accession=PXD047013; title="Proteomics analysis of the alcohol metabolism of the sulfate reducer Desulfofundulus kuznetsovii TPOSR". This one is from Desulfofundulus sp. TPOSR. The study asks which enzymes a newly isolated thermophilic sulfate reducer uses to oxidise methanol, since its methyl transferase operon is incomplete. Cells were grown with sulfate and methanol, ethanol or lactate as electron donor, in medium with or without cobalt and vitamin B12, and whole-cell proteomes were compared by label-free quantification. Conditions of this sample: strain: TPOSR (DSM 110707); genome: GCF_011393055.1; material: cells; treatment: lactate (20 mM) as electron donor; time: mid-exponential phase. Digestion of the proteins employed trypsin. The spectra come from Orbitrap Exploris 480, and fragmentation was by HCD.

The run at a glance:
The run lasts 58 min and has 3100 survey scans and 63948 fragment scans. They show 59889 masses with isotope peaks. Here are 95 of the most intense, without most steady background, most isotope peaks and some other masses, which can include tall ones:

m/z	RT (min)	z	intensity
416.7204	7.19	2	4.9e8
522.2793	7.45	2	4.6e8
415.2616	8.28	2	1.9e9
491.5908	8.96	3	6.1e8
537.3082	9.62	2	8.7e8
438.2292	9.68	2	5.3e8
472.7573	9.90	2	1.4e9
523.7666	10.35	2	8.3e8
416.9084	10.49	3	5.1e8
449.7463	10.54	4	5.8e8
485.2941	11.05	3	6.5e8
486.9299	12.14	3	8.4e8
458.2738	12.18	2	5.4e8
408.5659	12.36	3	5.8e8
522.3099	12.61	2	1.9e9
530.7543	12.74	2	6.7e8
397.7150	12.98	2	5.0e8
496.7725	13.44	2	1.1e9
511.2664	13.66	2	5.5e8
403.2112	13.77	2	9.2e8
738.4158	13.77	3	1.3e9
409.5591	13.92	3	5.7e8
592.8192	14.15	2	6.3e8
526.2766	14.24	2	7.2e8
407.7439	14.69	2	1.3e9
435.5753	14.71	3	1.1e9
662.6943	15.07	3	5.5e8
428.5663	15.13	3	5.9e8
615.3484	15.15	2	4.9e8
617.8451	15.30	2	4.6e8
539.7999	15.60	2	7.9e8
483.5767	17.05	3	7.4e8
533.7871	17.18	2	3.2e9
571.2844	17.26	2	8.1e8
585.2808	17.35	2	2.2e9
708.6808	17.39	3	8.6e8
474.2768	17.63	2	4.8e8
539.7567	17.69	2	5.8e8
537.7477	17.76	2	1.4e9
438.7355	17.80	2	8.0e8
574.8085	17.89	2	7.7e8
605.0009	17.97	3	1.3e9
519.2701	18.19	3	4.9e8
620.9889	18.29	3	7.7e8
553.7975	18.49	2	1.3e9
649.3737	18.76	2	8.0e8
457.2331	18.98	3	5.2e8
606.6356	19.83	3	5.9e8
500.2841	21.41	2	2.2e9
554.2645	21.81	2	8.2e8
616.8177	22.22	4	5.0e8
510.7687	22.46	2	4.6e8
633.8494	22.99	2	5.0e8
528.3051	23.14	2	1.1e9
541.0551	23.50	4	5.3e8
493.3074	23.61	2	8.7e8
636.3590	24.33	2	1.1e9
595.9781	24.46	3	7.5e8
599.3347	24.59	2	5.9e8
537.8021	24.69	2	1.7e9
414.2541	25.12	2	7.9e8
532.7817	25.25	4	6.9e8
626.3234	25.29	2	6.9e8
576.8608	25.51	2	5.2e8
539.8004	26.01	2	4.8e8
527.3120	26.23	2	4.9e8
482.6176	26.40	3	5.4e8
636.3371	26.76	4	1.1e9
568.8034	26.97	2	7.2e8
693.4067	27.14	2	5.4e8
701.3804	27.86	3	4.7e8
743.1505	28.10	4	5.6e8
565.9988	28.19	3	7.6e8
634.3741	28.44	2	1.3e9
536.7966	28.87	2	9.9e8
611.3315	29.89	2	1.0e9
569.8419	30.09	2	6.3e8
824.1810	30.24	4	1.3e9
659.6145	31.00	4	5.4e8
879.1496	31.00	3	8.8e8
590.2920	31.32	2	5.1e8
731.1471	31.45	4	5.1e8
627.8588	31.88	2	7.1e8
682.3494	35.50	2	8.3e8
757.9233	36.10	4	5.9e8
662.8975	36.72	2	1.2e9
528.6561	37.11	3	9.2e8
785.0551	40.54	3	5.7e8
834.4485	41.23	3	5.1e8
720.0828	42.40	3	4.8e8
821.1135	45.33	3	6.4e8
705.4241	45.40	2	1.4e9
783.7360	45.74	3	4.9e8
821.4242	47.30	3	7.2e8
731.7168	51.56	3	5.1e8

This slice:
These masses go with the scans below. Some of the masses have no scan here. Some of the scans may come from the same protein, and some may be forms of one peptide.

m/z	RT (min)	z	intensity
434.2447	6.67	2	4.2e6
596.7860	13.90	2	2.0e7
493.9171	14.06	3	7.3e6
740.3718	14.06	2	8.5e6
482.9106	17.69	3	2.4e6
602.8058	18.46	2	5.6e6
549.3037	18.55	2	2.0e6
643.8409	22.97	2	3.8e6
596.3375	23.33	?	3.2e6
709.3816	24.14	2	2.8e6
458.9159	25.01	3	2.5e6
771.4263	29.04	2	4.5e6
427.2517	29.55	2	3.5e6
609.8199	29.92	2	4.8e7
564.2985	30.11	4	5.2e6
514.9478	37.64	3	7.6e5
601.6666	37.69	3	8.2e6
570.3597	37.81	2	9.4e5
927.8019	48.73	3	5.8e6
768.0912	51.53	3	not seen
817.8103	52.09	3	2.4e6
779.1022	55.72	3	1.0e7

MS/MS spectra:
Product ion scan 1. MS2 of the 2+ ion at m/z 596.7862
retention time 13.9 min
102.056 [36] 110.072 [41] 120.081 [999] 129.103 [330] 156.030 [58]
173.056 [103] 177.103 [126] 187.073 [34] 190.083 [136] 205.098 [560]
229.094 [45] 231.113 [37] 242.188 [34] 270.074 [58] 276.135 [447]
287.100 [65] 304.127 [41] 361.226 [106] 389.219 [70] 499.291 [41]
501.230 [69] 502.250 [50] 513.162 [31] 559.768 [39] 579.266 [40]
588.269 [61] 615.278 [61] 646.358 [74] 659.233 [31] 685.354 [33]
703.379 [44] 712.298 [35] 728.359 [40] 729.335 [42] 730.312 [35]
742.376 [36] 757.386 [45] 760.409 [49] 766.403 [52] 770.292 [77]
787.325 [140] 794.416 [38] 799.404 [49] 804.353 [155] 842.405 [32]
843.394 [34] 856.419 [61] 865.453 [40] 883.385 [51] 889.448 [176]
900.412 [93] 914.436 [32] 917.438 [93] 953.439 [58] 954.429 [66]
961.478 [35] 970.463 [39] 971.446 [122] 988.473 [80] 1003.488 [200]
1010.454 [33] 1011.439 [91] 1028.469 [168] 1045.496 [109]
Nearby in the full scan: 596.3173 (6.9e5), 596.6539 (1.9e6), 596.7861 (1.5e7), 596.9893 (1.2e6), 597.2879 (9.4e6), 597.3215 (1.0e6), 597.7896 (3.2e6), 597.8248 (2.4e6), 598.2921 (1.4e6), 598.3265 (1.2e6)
Top hit: FGALKEGGENNG
Reliability: firm, 99%
Next best: none found
Fragment ions: 102.056 = imm. E, 120.081 = imm. F, 173.056 = y2-NH3, 177.103 = a2, 187.073 = internal-EG, 190.083 = y2, 205.098 = b2, 229.094 = internal-NN, 242.188 = internal-LK, 276.135 = b3, 287.100 = y3-NH3, 304.127 = y3, 361.226 = a4, 389.219 = b4, 502.250 = b10++, 588.269 = parent-NH3++, 646.358 = b6, 659.233 = y7-NH3, 703.379 = b7, 760.409 = b8, 787.325 = y8-NH3, 804.353 = y8, 889.448 = b9, 900.412 = y9-NH3, 917.438 = y9, 970.463 = y10-H2O, 971.446 = y10-NH3, 988.473 = y10, 1003.488 = b10, 1028.469 = y11-NH3, 1045.496 = y11

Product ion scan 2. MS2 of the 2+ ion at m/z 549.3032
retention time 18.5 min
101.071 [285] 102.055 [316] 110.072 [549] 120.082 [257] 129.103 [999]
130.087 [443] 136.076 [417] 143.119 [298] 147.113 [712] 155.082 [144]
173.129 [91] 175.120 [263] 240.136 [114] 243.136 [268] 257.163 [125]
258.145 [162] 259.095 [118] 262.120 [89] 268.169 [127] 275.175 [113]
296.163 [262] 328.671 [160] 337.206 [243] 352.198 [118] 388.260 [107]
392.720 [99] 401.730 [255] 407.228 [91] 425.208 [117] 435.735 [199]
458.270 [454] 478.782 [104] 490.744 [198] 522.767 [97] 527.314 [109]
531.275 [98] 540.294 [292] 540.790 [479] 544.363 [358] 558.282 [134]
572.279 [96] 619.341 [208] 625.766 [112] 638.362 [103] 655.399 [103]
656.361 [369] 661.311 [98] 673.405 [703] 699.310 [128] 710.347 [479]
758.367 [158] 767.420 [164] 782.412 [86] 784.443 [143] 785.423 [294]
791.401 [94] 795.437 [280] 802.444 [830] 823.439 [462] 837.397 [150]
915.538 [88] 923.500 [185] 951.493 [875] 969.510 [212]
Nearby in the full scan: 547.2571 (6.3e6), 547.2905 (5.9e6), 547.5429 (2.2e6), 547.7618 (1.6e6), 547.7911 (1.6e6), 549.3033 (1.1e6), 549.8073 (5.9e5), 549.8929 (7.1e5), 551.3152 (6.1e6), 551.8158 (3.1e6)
Top hit: [Gln->pyro-Glu]-QALEERLQK
Reliability: firm, 99%
Next best: none found
Fragment ions: 101.071 = imm. Q, 102.055 = imm. E, 129.103 = y1-H2O, 130.087 = y1-NH3, 147.113 = y1, 155.082 = a2, 243.136 = internal-LE, 257.163 = y2-H2O, 258.145 = y2-NH3, 259.095 = internal-EE, 268.169 = a3, 275.175 = y2, 296.163 = b3, 337.206 = y5++, 388.260 = y3, 392.720 = y6-H2O++, 401.730 = y6++, 425.208 = b4, 458.270 = y7++, 540.294 = parent-H2O++, 540.790 = parent-NH3++, 544.363 = y4, 655.399 = y5-H2O, 673.405 = y5, 710.347 = b6, 784.443 = y6-H2O, 785.423 = y6-NH3, 802.444 = y6, 823.439 = b7, 915.538 = y7, 923.500 = a8, 951.493 = b8

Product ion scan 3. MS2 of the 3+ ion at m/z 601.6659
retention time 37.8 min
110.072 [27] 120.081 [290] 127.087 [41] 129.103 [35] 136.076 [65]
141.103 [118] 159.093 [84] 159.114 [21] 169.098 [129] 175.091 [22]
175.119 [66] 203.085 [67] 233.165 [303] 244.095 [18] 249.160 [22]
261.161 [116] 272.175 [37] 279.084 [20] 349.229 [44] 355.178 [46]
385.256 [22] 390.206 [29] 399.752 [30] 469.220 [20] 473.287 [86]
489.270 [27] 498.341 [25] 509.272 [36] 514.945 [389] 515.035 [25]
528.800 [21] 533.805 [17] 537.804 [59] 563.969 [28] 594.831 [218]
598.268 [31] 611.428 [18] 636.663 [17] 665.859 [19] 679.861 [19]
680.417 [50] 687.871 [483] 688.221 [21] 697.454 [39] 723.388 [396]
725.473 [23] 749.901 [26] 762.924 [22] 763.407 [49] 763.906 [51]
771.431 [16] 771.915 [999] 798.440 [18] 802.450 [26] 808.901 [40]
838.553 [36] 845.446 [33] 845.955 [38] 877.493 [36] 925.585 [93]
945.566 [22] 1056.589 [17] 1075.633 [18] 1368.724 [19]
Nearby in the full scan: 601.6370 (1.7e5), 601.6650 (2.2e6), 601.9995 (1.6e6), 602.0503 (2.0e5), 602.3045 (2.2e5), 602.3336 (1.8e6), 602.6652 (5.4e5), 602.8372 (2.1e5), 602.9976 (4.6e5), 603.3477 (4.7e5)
Top hit: IFPAWNEFTPGLVRR
Reliability: firm, 99%
Next best: none found
Fragment ions: 120.081 = imm. F, 141.103 = internal-PA-CO, 159.093 = imm. W, 169.098 = internal-PA, 175.119 = y1, 233.165 = a2, 244.095 = internal-NE, 261.161 = b2, 349.229 = y6++, 355.178 = internal-PAW, 399.752 = y7++, 469.220 = internal-PAWN, 473.287 = y8++, 514.945 = y13+++, 528.800 = y9-H2O++, 537.804 = y9++, 563.969 = y14+++, 594.831 = y10++, 598.268 = internal-PAWNE, 680.417 = y6-NH3, 687.871 = y11++, 697.454 = y6, 723.388 = y12++, 763.407 = y13-NH3++, 763.906 = y13-NH3++ M+1, 771.915 = y13++, 845.446 = y14++, 945.566 = y8

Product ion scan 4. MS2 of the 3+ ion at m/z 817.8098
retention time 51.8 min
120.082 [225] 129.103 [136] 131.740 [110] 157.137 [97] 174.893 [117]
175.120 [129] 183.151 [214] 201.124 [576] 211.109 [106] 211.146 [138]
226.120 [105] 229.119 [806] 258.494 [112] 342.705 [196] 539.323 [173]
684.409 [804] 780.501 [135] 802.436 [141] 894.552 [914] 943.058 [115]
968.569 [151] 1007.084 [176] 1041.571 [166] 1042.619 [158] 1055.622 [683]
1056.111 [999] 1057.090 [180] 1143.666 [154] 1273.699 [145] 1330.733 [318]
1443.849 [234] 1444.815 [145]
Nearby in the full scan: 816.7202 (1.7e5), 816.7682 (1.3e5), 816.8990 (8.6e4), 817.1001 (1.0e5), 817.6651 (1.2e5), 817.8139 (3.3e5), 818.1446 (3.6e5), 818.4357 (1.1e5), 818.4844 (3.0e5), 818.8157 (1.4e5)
Top hit: EVLPGASILKLGMTFPLPQ[Deamidated]GLIR
Reliability: fair, 80%
Next best: none of these (speculative, 20%)
Fragment ions: 120.082 = imm. F, 175.120 = y1, 183.151 = internal-LP-CO, 201.124 = a2, 211.109 = b2-H2O, 211.146 = internal-LP, 226.120 = internal-PGA, 229.119 = b2, 342.705 = y6++, 539.323 = internal-PGASIL, 684.409 = y6, 894.552 = y8, 943.058 = y17++, 1007.084 = y19++, 1055.622 = y20++, 1273.699 = y11, 1330.733 = y12

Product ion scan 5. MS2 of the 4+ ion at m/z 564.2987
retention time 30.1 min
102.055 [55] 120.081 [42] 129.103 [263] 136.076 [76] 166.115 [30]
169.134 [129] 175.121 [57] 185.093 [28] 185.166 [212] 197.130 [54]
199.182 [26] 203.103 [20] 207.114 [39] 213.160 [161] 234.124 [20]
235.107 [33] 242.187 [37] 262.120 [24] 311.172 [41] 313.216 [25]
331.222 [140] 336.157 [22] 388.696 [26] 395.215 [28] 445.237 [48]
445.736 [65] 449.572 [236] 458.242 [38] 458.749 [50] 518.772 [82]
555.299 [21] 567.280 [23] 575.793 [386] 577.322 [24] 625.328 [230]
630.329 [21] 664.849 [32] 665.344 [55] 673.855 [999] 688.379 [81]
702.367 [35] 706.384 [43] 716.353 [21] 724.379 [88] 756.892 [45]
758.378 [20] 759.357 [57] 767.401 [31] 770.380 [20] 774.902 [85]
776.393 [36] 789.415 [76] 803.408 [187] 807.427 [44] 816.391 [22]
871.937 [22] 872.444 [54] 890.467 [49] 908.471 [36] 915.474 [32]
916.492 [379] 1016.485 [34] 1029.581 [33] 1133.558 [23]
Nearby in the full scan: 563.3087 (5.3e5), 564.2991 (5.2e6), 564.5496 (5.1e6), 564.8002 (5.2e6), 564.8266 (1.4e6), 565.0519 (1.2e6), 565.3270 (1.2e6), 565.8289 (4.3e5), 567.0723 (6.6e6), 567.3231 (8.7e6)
Top hit: LKAYTETTPVNFISWGDRR
Reliability: firm, 98%
Next best: none found
Fragment ions: 102.055 = imm. E, 120.081 = imm. F, 136.076 = imm. Y, 166.115 = y2++, 169.134 = internal-PV-CO, 175.121 = y1, 185.093 = internal-TT-H2O, 197.130 = internal-PV, 203.103 = internal-TT, 207.114 = internal-AY-CO, 234.124 = internal-NF-CO, 235.107 = internal-AY, 242.187 = b2, 262.120 = internal-NF, 311.172 = internal-PVN, 331.222 = y2, 336.157 = internal-AYT, 388.696 = y6++, 395.215 = b7-H2O++, 445.237 = y7++, 445.736 = b8-H2O++, 449.572 = y11+++, 458.242 = internal-PVNF, 518.772 = y8++, 567.280 = y9-NH3++, 575.793 = y9++, 625.328 = y10++, 664.849 = y11-H2O++, 665.344 = y11-NH3++, 673.855 = y11++, 706.384 = b6, 724.379 = y12++, 758.378 = y6-H2O, 759.357 = y6-NH3, 774.902 = y13++, 789.415 = b7-H2O, 807.427 = b7, 872.444 = y7-NH3, 890.467 = b8-H2O, 908.471 = b8, 1133.558 = y9-NH3

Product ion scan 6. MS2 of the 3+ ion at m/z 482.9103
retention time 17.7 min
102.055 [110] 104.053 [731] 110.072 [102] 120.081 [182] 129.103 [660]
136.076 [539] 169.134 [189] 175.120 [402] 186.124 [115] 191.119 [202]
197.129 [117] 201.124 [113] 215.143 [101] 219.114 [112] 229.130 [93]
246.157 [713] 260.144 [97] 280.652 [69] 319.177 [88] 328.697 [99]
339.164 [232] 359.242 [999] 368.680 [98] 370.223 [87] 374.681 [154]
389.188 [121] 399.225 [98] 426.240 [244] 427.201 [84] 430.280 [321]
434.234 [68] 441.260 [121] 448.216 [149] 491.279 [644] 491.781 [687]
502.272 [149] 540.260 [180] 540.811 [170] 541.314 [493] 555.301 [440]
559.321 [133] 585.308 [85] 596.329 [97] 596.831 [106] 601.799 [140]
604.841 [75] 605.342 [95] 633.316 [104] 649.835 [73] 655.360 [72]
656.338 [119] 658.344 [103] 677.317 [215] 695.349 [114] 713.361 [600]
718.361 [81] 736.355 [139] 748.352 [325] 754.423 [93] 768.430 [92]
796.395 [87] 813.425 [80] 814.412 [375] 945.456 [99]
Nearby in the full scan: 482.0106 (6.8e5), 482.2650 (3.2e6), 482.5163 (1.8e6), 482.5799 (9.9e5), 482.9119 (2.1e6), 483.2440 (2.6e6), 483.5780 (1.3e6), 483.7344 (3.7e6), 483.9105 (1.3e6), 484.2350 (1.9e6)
Top hit: MKELMTGN[Ammonia-loss]EAIAR
Reliability: fair, 75%
Next best: none of these (speculative, 25%)
Fragment ions: 102.055 = imm. E, 104.053 = imm. M, 175.120 = y1, 229.130 = y2-NH3, 246.157 = y2, 260.144 = b2, 359.242 = y3, 389.188 = b3, 430.280 = y4, 502.272 = b4, 541.314 = y5-H2O, 559.321 = y5, 633.316 = b5, 656.338 = y6, 658.344 = y12++, 695.349 = y7-H2O, 713.361 = y7, 796.395 = y8-H2O, 814.412 = y8, 945.456 = y9

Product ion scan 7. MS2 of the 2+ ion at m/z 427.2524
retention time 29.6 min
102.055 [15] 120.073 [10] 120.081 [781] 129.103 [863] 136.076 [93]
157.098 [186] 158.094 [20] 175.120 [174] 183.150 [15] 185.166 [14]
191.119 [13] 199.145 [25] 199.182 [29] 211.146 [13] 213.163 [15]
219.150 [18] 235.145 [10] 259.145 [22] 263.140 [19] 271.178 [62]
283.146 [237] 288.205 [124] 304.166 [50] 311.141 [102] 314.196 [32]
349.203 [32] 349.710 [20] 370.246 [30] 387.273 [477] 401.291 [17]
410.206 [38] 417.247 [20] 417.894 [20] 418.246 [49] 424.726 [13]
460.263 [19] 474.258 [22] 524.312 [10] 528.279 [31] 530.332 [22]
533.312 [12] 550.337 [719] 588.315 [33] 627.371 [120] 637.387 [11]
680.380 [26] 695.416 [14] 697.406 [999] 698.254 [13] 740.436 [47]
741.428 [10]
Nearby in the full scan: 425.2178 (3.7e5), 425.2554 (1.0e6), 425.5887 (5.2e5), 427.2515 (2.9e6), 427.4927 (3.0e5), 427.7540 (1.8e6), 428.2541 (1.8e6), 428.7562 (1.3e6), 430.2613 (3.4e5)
Top hit: GVFYVLR
Reliability: firm, 98%
Next best: none found
Fragment ions: 120.081 = imm. F, 129.103 = a2, 136.076 = imm. Y, 157.098 = b2, 158.094 = y1-NH3, 175.120 = y1, 185.166 = internal-VL-CO, 213.163 = internal-VL, 235.145 = internal-YV-CO, 263.140 = internal-YV, 271.178 = y2-NH3, 283.146 = internal-FY-CO, 288.205 = y2, 304.166 = b3, 311.141 = internal-FY, 349.203 = y5++, 370.246 = y3-NH3, 387.273 = y3, 410.206 = internal-VFY, 418.246 = parent-H2O++, 533.312 = y4-NH3, 550.337 = y4, 680.380 = y5-NH3, 697.406 = y5

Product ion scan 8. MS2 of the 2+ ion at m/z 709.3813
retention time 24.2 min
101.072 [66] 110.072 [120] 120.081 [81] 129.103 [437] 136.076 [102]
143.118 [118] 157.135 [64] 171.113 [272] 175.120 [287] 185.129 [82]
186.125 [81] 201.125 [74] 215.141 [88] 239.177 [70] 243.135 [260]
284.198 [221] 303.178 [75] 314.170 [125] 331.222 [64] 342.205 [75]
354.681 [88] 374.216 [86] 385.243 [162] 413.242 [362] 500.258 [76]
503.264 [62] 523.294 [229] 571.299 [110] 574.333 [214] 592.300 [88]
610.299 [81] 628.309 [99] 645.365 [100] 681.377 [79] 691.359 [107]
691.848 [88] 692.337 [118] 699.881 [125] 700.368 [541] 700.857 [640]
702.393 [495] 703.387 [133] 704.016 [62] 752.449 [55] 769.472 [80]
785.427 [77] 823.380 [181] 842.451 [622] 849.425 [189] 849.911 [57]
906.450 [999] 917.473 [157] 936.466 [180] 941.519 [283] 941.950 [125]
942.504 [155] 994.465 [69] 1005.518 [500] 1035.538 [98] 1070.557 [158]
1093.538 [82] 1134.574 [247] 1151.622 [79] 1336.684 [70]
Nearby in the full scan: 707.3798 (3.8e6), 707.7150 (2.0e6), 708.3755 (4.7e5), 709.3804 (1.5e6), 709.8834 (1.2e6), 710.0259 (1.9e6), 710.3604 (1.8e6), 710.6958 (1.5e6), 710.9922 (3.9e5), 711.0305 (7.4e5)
Top hit: VALEVGM[Oxidation]GASLAGAR
Reliability: firm, 99%
Next best: none found
Fragment ions: 143.118 = a2, 157.135 = internal-AL-CO, 171.113 = b2, 175.120 = y1, 185.129 = internal-AL, 201.125 = internal-SL, 215.141 = internal-LE-CO, 243.135 = internal-LE, 284.198 = b3, 303.178 = y3, 314.170 = internal-ALE, 342.205 = internal-LEV, 374.216 = y4, 413.242 = b4, 503.264 = y11++, 574.333 = y6, 645.365 = y7, 700.368 = parent-H2O++, 702.393 = y8, 785.427 = y9-CH4SO, 842.451 = y10-CH4SO, 849.425 = y9, 906.450 = y10, 941.519 = y11-CH4SO, 1005.518 = y11, 1070.557 = y12-CH4SO

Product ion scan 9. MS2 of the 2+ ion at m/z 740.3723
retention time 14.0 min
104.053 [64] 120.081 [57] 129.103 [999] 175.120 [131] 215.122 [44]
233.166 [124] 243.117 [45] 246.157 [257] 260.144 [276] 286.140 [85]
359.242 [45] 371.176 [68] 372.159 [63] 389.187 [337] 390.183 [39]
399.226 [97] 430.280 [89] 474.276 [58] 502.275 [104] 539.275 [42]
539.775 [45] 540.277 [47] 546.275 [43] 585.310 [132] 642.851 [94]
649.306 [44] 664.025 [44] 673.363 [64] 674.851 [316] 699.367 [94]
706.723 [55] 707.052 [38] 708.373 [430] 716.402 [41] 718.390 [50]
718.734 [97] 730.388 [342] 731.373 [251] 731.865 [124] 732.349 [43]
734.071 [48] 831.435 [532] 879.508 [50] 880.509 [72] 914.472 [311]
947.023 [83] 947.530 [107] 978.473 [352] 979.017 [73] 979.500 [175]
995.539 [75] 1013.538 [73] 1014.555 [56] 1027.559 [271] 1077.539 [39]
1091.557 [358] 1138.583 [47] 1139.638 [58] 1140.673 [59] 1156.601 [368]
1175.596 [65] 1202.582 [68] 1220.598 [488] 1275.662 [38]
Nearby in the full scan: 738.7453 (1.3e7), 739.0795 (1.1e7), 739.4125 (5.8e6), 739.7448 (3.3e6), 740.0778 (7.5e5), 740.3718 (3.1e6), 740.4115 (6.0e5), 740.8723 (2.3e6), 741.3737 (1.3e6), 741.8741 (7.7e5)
Top hit: MKELM[Oxidation]TGNEAIAR
Reliability: firm, 99%
Next best: none found
Fragment ions: 104.053 = imm. M, 175.120 = y1, 243.117 = b2-NH3, 246.157 = y2, 260.144 = b2, 359.242 = y3, 371.176 = b3-H2O, 372.159 = b3-NH3, 389.187 = b3, 430.280 = y4, 474.276 = a4, 502.275 = b4, 585.310 = b5-CH4SO, 642.851 = y12-CH4SO++, 649.306 = b5, 673.363 = y6, 674.851 = y12++, 708.373 = parent-CH4SO++, 730.388 = y7, 731.373 = parent-H2O++, 731.865 = parent-NH3++, 732.349 = b6-H2O, 831.435 = y8, 914.472 = y9-CH4SO, 978.473 = y9, 1027.559 = y10-CH4SO, 1091.557 = y10, 1156.601 = y11-CH4SO, 1202.582 = y11-H2O, 1220.598 = y11

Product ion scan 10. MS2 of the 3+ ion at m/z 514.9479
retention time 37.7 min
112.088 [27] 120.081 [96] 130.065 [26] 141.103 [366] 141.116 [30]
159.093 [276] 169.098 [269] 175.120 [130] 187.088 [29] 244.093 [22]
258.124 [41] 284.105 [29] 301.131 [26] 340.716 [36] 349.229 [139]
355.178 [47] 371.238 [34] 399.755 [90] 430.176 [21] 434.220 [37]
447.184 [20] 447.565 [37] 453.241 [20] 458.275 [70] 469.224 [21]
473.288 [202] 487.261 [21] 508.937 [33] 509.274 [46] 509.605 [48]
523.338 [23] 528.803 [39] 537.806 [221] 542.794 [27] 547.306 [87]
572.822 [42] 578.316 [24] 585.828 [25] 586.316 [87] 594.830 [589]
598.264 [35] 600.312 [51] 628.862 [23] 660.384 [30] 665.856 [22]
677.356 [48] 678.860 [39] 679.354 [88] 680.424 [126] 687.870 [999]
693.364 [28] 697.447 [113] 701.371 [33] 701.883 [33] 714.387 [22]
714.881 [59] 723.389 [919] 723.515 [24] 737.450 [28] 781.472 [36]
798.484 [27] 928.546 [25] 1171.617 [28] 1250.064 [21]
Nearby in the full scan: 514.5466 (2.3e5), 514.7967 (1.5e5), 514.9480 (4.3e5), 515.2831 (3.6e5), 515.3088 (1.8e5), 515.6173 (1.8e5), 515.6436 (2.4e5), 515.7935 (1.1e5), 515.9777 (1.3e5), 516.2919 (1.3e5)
Compared with scan 3, this peptide measures about 260.15 Da lighter. The peaks in common include scan 3's y6, y6++, y7++, y8++, y9++, y10++, y11++ and y12++.
Top hit: PAWNEFTPGLVRR
Reliability: firm, 99%
Next best: none found
Fragment ions: 112.088 = imm. R-NH3, 120.081 = imm. F, 141.103 = a2, 159.093 = imm. W, 169.098 = b2, 175.120 = y1, 244.093 = internal-NE, 258.124 = internal-AW, 301.131 = internal-WN, 340.716 = y6-NH3++, 349.229 = y6++, 355.178 = b3, 399.755 = y7++, 430.176 = internal-WNE, 469.224 = b4, 473.288 = y8++, 508.937 = parent-H2O+++, 509.274 = parent-NH3+++, 509.605 = parent-NH3+++ M+1, 523.338 = internal-PGLVR, 528.803 = y9-H2O++, 537.806 = y9++, 585.828 = y10-H2O++, 586.316 = y10-NH3++, 594.830 = y10++, 598.264 = b5, 678.860 = y11-H2O++, 679.354 = y11-NH3++, 680.424 = y6-NH3, 687.870 = y11++, 697.447 = y6, 714.387 = y12-H2O++, 714.881 = y12-NH3++, 723.389 = y12++, 781.472 = y7-NH3, 928.546 = y8-NH3, 1171.617 = y10-NH3

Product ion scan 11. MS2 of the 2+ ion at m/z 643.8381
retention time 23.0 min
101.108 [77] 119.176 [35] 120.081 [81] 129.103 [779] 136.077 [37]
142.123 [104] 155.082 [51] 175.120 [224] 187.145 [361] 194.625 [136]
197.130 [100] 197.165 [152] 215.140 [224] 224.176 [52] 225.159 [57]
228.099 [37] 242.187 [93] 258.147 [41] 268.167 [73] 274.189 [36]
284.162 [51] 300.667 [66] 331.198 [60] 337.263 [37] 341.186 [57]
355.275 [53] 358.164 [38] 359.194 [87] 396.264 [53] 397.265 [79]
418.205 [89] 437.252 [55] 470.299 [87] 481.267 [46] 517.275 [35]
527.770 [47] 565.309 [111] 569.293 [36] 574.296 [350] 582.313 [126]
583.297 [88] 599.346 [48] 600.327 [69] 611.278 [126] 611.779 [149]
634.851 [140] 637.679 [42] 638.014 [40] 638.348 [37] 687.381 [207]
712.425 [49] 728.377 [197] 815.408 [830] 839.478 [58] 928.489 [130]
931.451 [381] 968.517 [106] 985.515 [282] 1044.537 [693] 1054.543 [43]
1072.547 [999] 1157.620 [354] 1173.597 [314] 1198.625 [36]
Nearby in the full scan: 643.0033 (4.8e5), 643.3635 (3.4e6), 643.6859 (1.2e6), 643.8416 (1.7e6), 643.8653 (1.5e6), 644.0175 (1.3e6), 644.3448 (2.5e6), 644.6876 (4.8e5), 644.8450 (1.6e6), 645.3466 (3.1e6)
Top hit: ITSGISYQYVR
Reliability: good, 90%
Next best: none found
Fragment ions: 136.077 = imm. Y, 175.120 = y1, 187.145 = a2, 197.130 = b2-H2O, 215.140 = b2, 258.147 = internal-SGI, 274.189 = y2, 284.162 = b3-H2O, 331.198 = a4, 341.186 = b4-H2O, 359.194 = b4, 437.252 = y3, 527.770 = y9-H2O++, 565.309 = y4, 728.377 = y5, 815.408 = y6, 928.489 = y7, 985.515 = y8, 1054.543 = y9-H2O, 1072.547 = y9, 1173.597 = y10

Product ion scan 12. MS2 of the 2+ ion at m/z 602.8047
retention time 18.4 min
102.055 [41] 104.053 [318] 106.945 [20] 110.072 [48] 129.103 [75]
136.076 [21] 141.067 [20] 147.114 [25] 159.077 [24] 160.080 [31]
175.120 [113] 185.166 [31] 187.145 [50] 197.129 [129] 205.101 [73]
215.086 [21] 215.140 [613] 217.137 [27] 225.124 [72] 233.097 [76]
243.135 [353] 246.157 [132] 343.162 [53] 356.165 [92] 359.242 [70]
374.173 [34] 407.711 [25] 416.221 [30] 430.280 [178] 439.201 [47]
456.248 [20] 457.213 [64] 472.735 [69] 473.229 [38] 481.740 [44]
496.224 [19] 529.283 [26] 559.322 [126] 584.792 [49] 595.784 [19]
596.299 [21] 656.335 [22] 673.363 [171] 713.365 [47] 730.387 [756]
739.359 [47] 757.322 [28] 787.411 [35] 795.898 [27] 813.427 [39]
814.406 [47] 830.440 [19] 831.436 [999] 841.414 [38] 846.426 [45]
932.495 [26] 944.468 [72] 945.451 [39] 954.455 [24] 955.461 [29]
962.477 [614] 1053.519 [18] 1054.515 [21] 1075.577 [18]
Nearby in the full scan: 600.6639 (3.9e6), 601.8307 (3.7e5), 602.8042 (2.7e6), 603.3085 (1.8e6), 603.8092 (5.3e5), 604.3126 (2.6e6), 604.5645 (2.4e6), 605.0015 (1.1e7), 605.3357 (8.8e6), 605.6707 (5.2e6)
Against scan 9, the neutral mass is about 275.14 Da lighter. The peaks in common include scan 9's y1, y2, y3, y4, y6, y7 and y8. Moved by the same mass: that scan's b5 to 374.173 (b3 here).
Top hit: ELMTGNEAIAR
Reliability: firm, 99%
Next best: none found
Fragment ions: 102.055 = a1, 104.053 = imm. M, 141.067 = internal-TG-H2O, 159.077 = internal-TG, 175.120 = y1, 205.101 = internal-MT-CO, 215.086 = internal-MT-H2O, 215.140 = a2, 225.124 = b2-H2O, 233.097 = internal-MT, 243.135 = b2, 246.157 = y2, 356.165 = b3-H2O, 359.242 = y3, 374.173 = b3, 407.711 = y8-NH3++, 416.221 = y8++, 430.280 = y4, 457.213 = b4-H2O, 472.735 = y9-H2O++, 473.229 = y9-NH3++, 481.740 = y9++, 529.283 = y10-H2O++, 559.322 = y5, 656.335 = y6-NH3, 673.363 = y6, 713.365 = y7-NH3, 730.387 = y7, 757.322 = b7-H2O, 813.427 = y8-H2O, 814.406 = y8-NH3, 831.436 = y8, 944.468 = y9-H2O, 945.451 = y9-NH3, 962.477 = y9

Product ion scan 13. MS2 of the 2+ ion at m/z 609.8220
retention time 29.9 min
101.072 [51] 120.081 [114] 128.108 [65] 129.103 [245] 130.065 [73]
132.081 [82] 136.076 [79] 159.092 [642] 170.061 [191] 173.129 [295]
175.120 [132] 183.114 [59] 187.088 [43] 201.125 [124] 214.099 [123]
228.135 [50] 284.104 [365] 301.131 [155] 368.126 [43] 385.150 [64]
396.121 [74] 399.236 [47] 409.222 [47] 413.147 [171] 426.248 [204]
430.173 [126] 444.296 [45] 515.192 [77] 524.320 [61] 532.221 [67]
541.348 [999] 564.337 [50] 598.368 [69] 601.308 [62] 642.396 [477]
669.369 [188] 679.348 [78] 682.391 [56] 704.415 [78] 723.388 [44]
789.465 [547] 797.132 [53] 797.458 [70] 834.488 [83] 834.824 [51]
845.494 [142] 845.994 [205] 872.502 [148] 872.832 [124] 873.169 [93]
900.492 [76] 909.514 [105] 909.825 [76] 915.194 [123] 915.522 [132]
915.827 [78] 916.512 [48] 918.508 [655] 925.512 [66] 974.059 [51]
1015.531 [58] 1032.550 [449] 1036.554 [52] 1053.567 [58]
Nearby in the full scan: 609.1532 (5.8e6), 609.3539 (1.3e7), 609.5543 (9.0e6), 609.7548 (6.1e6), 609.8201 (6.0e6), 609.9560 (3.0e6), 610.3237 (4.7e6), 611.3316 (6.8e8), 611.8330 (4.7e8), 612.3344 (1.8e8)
Top hit: WNEFTPGLVR
Reliability: firm, 99%
Next best: none found
Fragment ions: 120.081 = imm. F, 159.092 = imm. W, 175.120 = y1, 284.104 = b2-NH3, 301.131 = b2, 413.147 = b3-NH3, 430.173 = b3, 444.296 = y4, 524.320 = y5-NH3, 541.348 = y5, 601.308 = parent-NH3++, 642.396 = y6, 789.465 = y7, 900.492 = y8-H2O, 918.508 = y8, 1015.531 = y9-NH3, 1032.550 = y9

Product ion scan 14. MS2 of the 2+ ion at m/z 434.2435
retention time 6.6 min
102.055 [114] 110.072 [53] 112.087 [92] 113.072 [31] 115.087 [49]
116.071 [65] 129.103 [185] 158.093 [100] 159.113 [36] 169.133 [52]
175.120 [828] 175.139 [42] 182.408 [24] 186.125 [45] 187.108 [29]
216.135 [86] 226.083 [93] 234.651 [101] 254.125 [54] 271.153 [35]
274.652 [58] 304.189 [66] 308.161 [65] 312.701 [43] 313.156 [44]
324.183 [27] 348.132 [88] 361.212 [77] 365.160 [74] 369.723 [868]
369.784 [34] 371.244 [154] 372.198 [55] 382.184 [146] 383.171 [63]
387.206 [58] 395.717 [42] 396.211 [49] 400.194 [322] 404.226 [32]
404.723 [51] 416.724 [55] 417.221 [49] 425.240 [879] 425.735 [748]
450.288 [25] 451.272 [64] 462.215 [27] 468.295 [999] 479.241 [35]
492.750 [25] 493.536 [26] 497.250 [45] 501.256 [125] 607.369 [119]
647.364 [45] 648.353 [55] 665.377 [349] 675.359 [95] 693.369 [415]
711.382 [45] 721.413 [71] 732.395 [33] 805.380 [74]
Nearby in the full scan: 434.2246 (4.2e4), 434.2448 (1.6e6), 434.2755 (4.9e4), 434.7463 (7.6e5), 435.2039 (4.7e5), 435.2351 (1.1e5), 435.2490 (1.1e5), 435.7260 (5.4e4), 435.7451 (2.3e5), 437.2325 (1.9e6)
Top hit: ENRPPVR
Reliability: good, 95%
Next best: none found
Fragment ions: 102.055 = a1, 112.087 = imm. R-NH3, 158.093 = y1-NH3, 175.120 = y1, 226.083 = b2-H2O, 234.651 = y4++, 271.153 = internal-NR, 304.189 = y5-NH3++, 312.701 = y5++, 361.212 = y6-NH3++, 369.723 = y6++, 371.244 = y3, 372.198 = a3, 382.184 = b3-H2O, 383.171 = b3-NH3, 400.194 = b3, 425.240 = parent-H2O++, 425.735 = parent-NH3++, 451.272 = y4-NH3, 468.295 = y4, 479.241 = b4-H2O, 497.250 = b4, 607.369 = y5-NH3, 665.377 = a6, 675.359 = b6-H2O, 693.369 = b6, 721.413 = y6-NH3

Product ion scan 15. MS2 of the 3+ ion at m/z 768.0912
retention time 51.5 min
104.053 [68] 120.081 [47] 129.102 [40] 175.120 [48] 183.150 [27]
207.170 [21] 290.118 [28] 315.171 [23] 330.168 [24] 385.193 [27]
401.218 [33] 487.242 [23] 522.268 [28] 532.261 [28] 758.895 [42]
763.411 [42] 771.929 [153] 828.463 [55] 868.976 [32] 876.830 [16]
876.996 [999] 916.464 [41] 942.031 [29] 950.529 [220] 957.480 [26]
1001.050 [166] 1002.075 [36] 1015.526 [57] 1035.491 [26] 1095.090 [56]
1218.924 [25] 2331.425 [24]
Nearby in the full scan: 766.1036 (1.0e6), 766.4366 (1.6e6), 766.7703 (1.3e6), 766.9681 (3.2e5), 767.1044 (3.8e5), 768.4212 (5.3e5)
Top hit: LGMTFPLPQ[Deamidated]GLIRQFAAGVER
Reliability: tentative, 60%
Next best: LGMTFPLPQGLIRQ[Deamidated]FAAGVER (speculative, 25%); none of these (speculative, 15%)
Fragment ions under the best match: 104.053 = imm. M, 120.081 = imm. F, 175.120 = y1, 290.118 = internal-GMT, 385.193 = b4-H2O, 532.261 = b5-H2O, 763.411 = y14-NH3++, 771.929 = y14++, 828.463 = y15++, 876.996 = y16++, 942.031 = y17-NH3++, 950.529 = b18++, 1001.050 = y18++, 1015.526 = y9-H2O, 1095.090 = y20++

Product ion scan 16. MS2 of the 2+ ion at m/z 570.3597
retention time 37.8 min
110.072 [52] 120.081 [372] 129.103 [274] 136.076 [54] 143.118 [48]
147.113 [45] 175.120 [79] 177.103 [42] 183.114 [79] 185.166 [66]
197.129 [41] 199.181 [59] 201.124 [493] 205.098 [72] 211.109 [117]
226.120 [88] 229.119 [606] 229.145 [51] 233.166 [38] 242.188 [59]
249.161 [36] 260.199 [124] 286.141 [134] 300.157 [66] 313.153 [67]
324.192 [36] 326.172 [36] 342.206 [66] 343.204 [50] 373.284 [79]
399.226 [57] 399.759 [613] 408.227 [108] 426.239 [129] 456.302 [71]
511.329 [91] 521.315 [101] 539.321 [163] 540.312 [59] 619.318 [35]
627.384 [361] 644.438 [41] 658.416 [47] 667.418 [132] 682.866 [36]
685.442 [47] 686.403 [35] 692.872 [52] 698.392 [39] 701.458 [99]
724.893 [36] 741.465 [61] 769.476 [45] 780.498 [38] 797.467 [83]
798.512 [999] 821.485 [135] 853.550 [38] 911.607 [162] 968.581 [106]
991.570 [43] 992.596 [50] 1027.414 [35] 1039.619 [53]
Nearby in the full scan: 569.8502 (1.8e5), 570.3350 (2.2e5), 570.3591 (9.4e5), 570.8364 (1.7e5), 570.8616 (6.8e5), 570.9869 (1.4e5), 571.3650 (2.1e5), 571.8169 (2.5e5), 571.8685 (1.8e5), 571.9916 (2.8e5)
Top hit: EVLPGASILKL
Reliability: firm, 99%
Next best: none found
Fragment ions: 201.124 = a2, 211.109 = b2-H2O, 226.120 = internal-PGA, 229.119 = b2, 242.188 = y2-H2O, 260.199 = y2, 313.153 = internal-PGAS, 324.192 = b3-H2O, 342.206 = b3, 373.284 = y3, 399.759 = y8++, 426.239 = internal-PGASI, 456.302 = y9++, 539.321 = internal-PGASIL, 644.438 = y6, 701.458 = y7, 780.498 = y8-H2O, 798.512 = y8, 911.607 = y9

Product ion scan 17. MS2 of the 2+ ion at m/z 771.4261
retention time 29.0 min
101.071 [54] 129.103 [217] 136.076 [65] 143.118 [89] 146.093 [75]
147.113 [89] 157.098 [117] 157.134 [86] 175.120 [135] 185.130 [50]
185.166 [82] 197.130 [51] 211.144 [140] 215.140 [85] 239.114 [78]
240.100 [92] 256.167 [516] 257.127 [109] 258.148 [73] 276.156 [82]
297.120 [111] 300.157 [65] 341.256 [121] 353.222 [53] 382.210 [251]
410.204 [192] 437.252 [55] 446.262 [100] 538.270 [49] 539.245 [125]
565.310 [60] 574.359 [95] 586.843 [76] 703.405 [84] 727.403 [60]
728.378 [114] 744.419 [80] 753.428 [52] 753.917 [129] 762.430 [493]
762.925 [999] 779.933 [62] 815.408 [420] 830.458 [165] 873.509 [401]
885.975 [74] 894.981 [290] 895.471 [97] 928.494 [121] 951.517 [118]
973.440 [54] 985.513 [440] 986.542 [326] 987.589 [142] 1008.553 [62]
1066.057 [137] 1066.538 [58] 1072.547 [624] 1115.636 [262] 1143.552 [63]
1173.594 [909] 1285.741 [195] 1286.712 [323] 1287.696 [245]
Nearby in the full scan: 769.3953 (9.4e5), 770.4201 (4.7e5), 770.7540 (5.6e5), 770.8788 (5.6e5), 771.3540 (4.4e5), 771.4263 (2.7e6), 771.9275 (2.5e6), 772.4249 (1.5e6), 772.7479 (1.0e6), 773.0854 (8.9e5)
Compared with scan 11, this peptide measures about 255.18 Da heavier. The peaks in common include that scan's y3, y4, y5, y6, y7, y8, y9 and y10.
Top hit: VGVITSGISYQYVR
Reliability: firm, 99%
Next best: none found
Fragment ions: 101.071 = imm. Q, 129.103 = a2, 136.076 = imm. Y, 157.098 = b2, 175.120 = y1, 256.167 = b3, 258.148 = internal-SGI, 437.252 = y3, 565.310 = y4, 728.378 = y5, 815.408 = y6, 928.494 = y7, 985.513 = y8, 1072.547 = y9, 1173.594 = y10

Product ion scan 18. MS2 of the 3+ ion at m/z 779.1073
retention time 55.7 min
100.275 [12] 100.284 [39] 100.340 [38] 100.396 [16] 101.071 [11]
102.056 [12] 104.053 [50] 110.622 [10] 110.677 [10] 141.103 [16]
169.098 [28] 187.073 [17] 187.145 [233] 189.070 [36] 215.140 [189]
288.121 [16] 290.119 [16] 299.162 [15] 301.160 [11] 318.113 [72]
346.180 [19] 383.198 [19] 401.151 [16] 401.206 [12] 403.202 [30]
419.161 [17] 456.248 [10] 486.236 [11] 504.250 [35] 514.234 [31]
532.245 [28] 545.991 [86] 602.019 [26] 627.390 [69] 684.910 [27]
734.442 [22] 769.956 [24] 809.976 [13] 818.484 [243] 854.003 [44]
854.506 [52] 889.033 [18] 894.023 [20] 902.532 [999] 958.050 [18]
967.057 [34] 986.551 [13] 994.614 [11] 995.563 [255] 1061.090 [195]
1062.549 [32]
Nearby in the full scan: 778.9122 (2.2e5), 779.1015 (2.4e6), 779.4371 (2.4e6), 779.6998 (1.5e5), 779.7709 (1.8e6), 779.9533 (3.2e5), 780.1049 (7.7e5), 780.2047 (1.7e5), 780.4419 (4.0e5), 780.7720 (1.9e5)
Top hit: TLMGEPAPAVDLEALVRALGVGR
Reliability: good, 90%
Next best: none found
Fragment ions: 102.056 = imm. E, 104.053 = imm. M, 141.103 = internal-PA-CO, 169.098 = internal-PA, 187.073 = internal-GE, 187.145 = a2, 189.070 = internal-MG, 215.140 = b2, 318.113 = internal-MGE, 346.180 = b3, 403.202 = b4, 504.250 = a5, 514.234 = b5-H2O, 532.245 = b5, 627.390 = y12++, 684.910 = y13++, 734.442 = y14++, 769.956 = y15++, 809.976 = y16-NH3++, 818.484 = y16++, 854.003 = y17++, 854.506 = y17++ M+1, 894.023 = y18-NH3++, 902.532 = y18++, 958.050 = y19-H2O++, 967.057 = y19++, 986.551 = y20-H2O++, 994.614 = y10-NH3, 995.563 = y20++, 1061.090 = y21++

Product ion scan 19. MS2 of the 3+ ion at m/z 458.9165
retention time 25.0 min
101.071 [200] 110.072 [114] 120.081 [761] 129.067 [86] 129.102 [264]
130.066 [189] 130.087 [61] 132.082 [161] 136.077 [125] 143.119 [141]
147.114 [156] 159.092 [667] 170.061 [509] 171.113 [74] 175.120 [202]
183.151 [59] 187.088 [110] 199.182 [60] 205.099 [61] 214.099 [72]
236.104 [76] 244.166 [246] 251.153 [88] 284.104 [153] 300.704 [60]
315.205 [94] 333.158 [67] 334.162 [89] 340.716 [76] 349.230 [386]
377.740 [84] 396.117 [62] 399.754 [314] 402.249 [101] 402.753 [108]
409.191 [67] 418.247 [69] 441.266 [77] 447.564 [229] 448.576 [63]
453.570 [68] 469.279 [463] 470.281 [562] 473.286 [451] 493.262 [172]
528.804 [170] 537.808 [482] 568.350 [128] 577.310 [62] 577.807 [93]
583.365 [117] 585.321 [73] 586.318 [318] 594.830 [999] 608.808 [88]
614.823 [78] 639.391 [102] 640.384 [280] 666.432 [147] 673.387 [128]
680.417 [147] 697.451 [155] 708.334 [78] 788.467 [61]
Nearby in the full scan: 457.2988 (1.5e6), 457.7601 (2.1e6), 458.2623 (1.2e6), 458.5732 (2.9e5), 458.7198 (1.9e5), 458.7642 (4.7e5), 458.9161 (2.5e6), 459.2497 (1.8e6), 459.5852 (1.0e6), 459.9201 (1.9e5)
Compared with scan 10, this peptide measures about 168.09 Da lighter. The peaks in common include scan 10's y1, y6, y6++, y7++, y8++, y9++ and y10++.
Top hit: WNEFTPGLVRR
Reliability: firm, 99%
Next best: none found
Fragment ions: 120.081 = imm. F, 143.119 = internal-GL-CO, 159.092 = imm. W, 171.113 = internal-GL, 175.120 = y1, 284.104 = b2-NH3, 300.704 = y5++, 340.716 = y6-NH3++, 349.230 = y6++, 399.754 = y7++, 473.286 = y8++, 528.804 = y9-H2O++, 537.808 = y9++, 583.365 = y5-NH3, 586.318 = y10-NH3++, 594.830 = y10++, 680.417 = y6-NH3, 697.451 = y6

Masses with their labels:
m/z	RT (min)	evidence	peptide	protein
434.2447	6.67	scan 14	ENRPPVR	Indolepyruvate oxidoreductase subunit IorA (A0A1M6KAT7)
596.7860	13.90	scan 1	FGALKEGGENNG	Indolepyruvate oxidoreductase subunit IorA (A0A1M6KAT7)
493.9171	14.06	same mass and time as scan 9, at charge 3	MKELM[Oxidation]TGNEAIAR	Indolepyruvate oxidoreductase subunit IorA (A0A1M6KAT7)
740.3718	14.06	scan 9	MKELM[Oxidation]TGNEAIAR	Indolepyruvate oxidoreductase subunit IorA (A0A1M6KAT7)
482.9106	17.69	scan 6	MKELMTGN[Ammonia-loss]EAIAR (uncertain)	Indolepyruvate oxidoreductase subunit IorA (A0A1M6KAT7), if the peptide is right
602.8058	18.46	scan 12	ELMTGNEAIAR	Indolepyruvate oxidoreductase subunit IorA (A0A1M6KAT7)
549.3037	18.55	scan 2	[Gln->pyro-Glu]-QALEERLQK	Indolepyruvate oxidoreductase subunit IorA (A0A1M6KAT7)
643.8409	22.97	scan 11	ITSGISYQYVR	Indolepyruvate oxidoreductase subunit IorA (A0A1M6KAT7)
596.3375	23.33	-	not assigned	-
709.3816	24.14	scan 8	VALEVGM[Oxidation]GASLAGAR	Indolepyruvate oxidoreductase subunit IorA (A0A1M6KAT7)
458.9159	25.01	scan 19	WNEFTPGLVRR	Indolepyruvate oxidoreductase subunit IorA (A0A1M6KAT7)
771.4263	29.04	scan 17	VGVITSGISYQYVR	Indolepyruvate oxidoreductase subunit IorA (A0A1M6KAT7)
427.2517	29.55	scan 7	GVFYVLR	Indolepyruvate oxidoreductase subunit IorA (A0A1M6KAT7)
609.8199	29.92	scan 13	WNEFTPGLVR	Indolepyruvate oxidoreductase subunit IorA (A0A1M6KAT7)
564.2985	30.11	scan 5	LKAYTETTPVNFISWGDRR	Indolepyruvate oxidoreductase subunit IorA (A0A1M6KAT7)
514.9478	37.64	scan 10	PAWNEFTPGLVRR	Indolepyruvate oxidoreductase subunit IorA (A0A1M6KAT7)
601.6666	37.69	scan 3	IFPAWNEFTPGLVRR	Indolepyruvate oxidoreductase subunit IorA (A0A1M6KAT7)
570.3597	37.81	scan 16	EVLPGASILKL	Indolepyruvate oxidoreductase subunit IorA (A0A1M6KAT7)
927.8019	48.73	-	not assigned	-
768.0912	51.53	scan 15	LGMTFPLPQ[Deamidated]GLIRQFAAGVER (uncertain)	Indolepyruvate oxidoreductase subunit IorA (A0A1M6KAT7), if the peptide is right
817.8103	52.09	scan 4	EVLPGASILKLGMTFPLPQ[Deamidated]GLIR (uncertain)	Indolepyruvate oxidoreductase subunit IorA (A0A1M6KAT7), if the peptide is right
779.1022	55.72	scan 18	TLMGEPAPAVDLEALVRALGVGR	Indolepyruvate oxidoreductase subunit IorA (A0A1M6KAT7)

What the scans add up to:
- Scans 1, 2, 3, 5, 7, 8, 9, 10, 11, 12, 13, 14, 16, 17, 18 and 19: 16 peptides of Indolepyruvate oxidoreductase subunit IorA (SAMN02745219_02830, A0A1M6KAT7, Desulfofundulus thermosubterraneus). These scans cover residues 1-13, 54-68, 201-253, 300-314, 364-370, 472-494, 534-540 and 586-597 of its 597 residues. Scans 4, 6 and 15 may belong here too.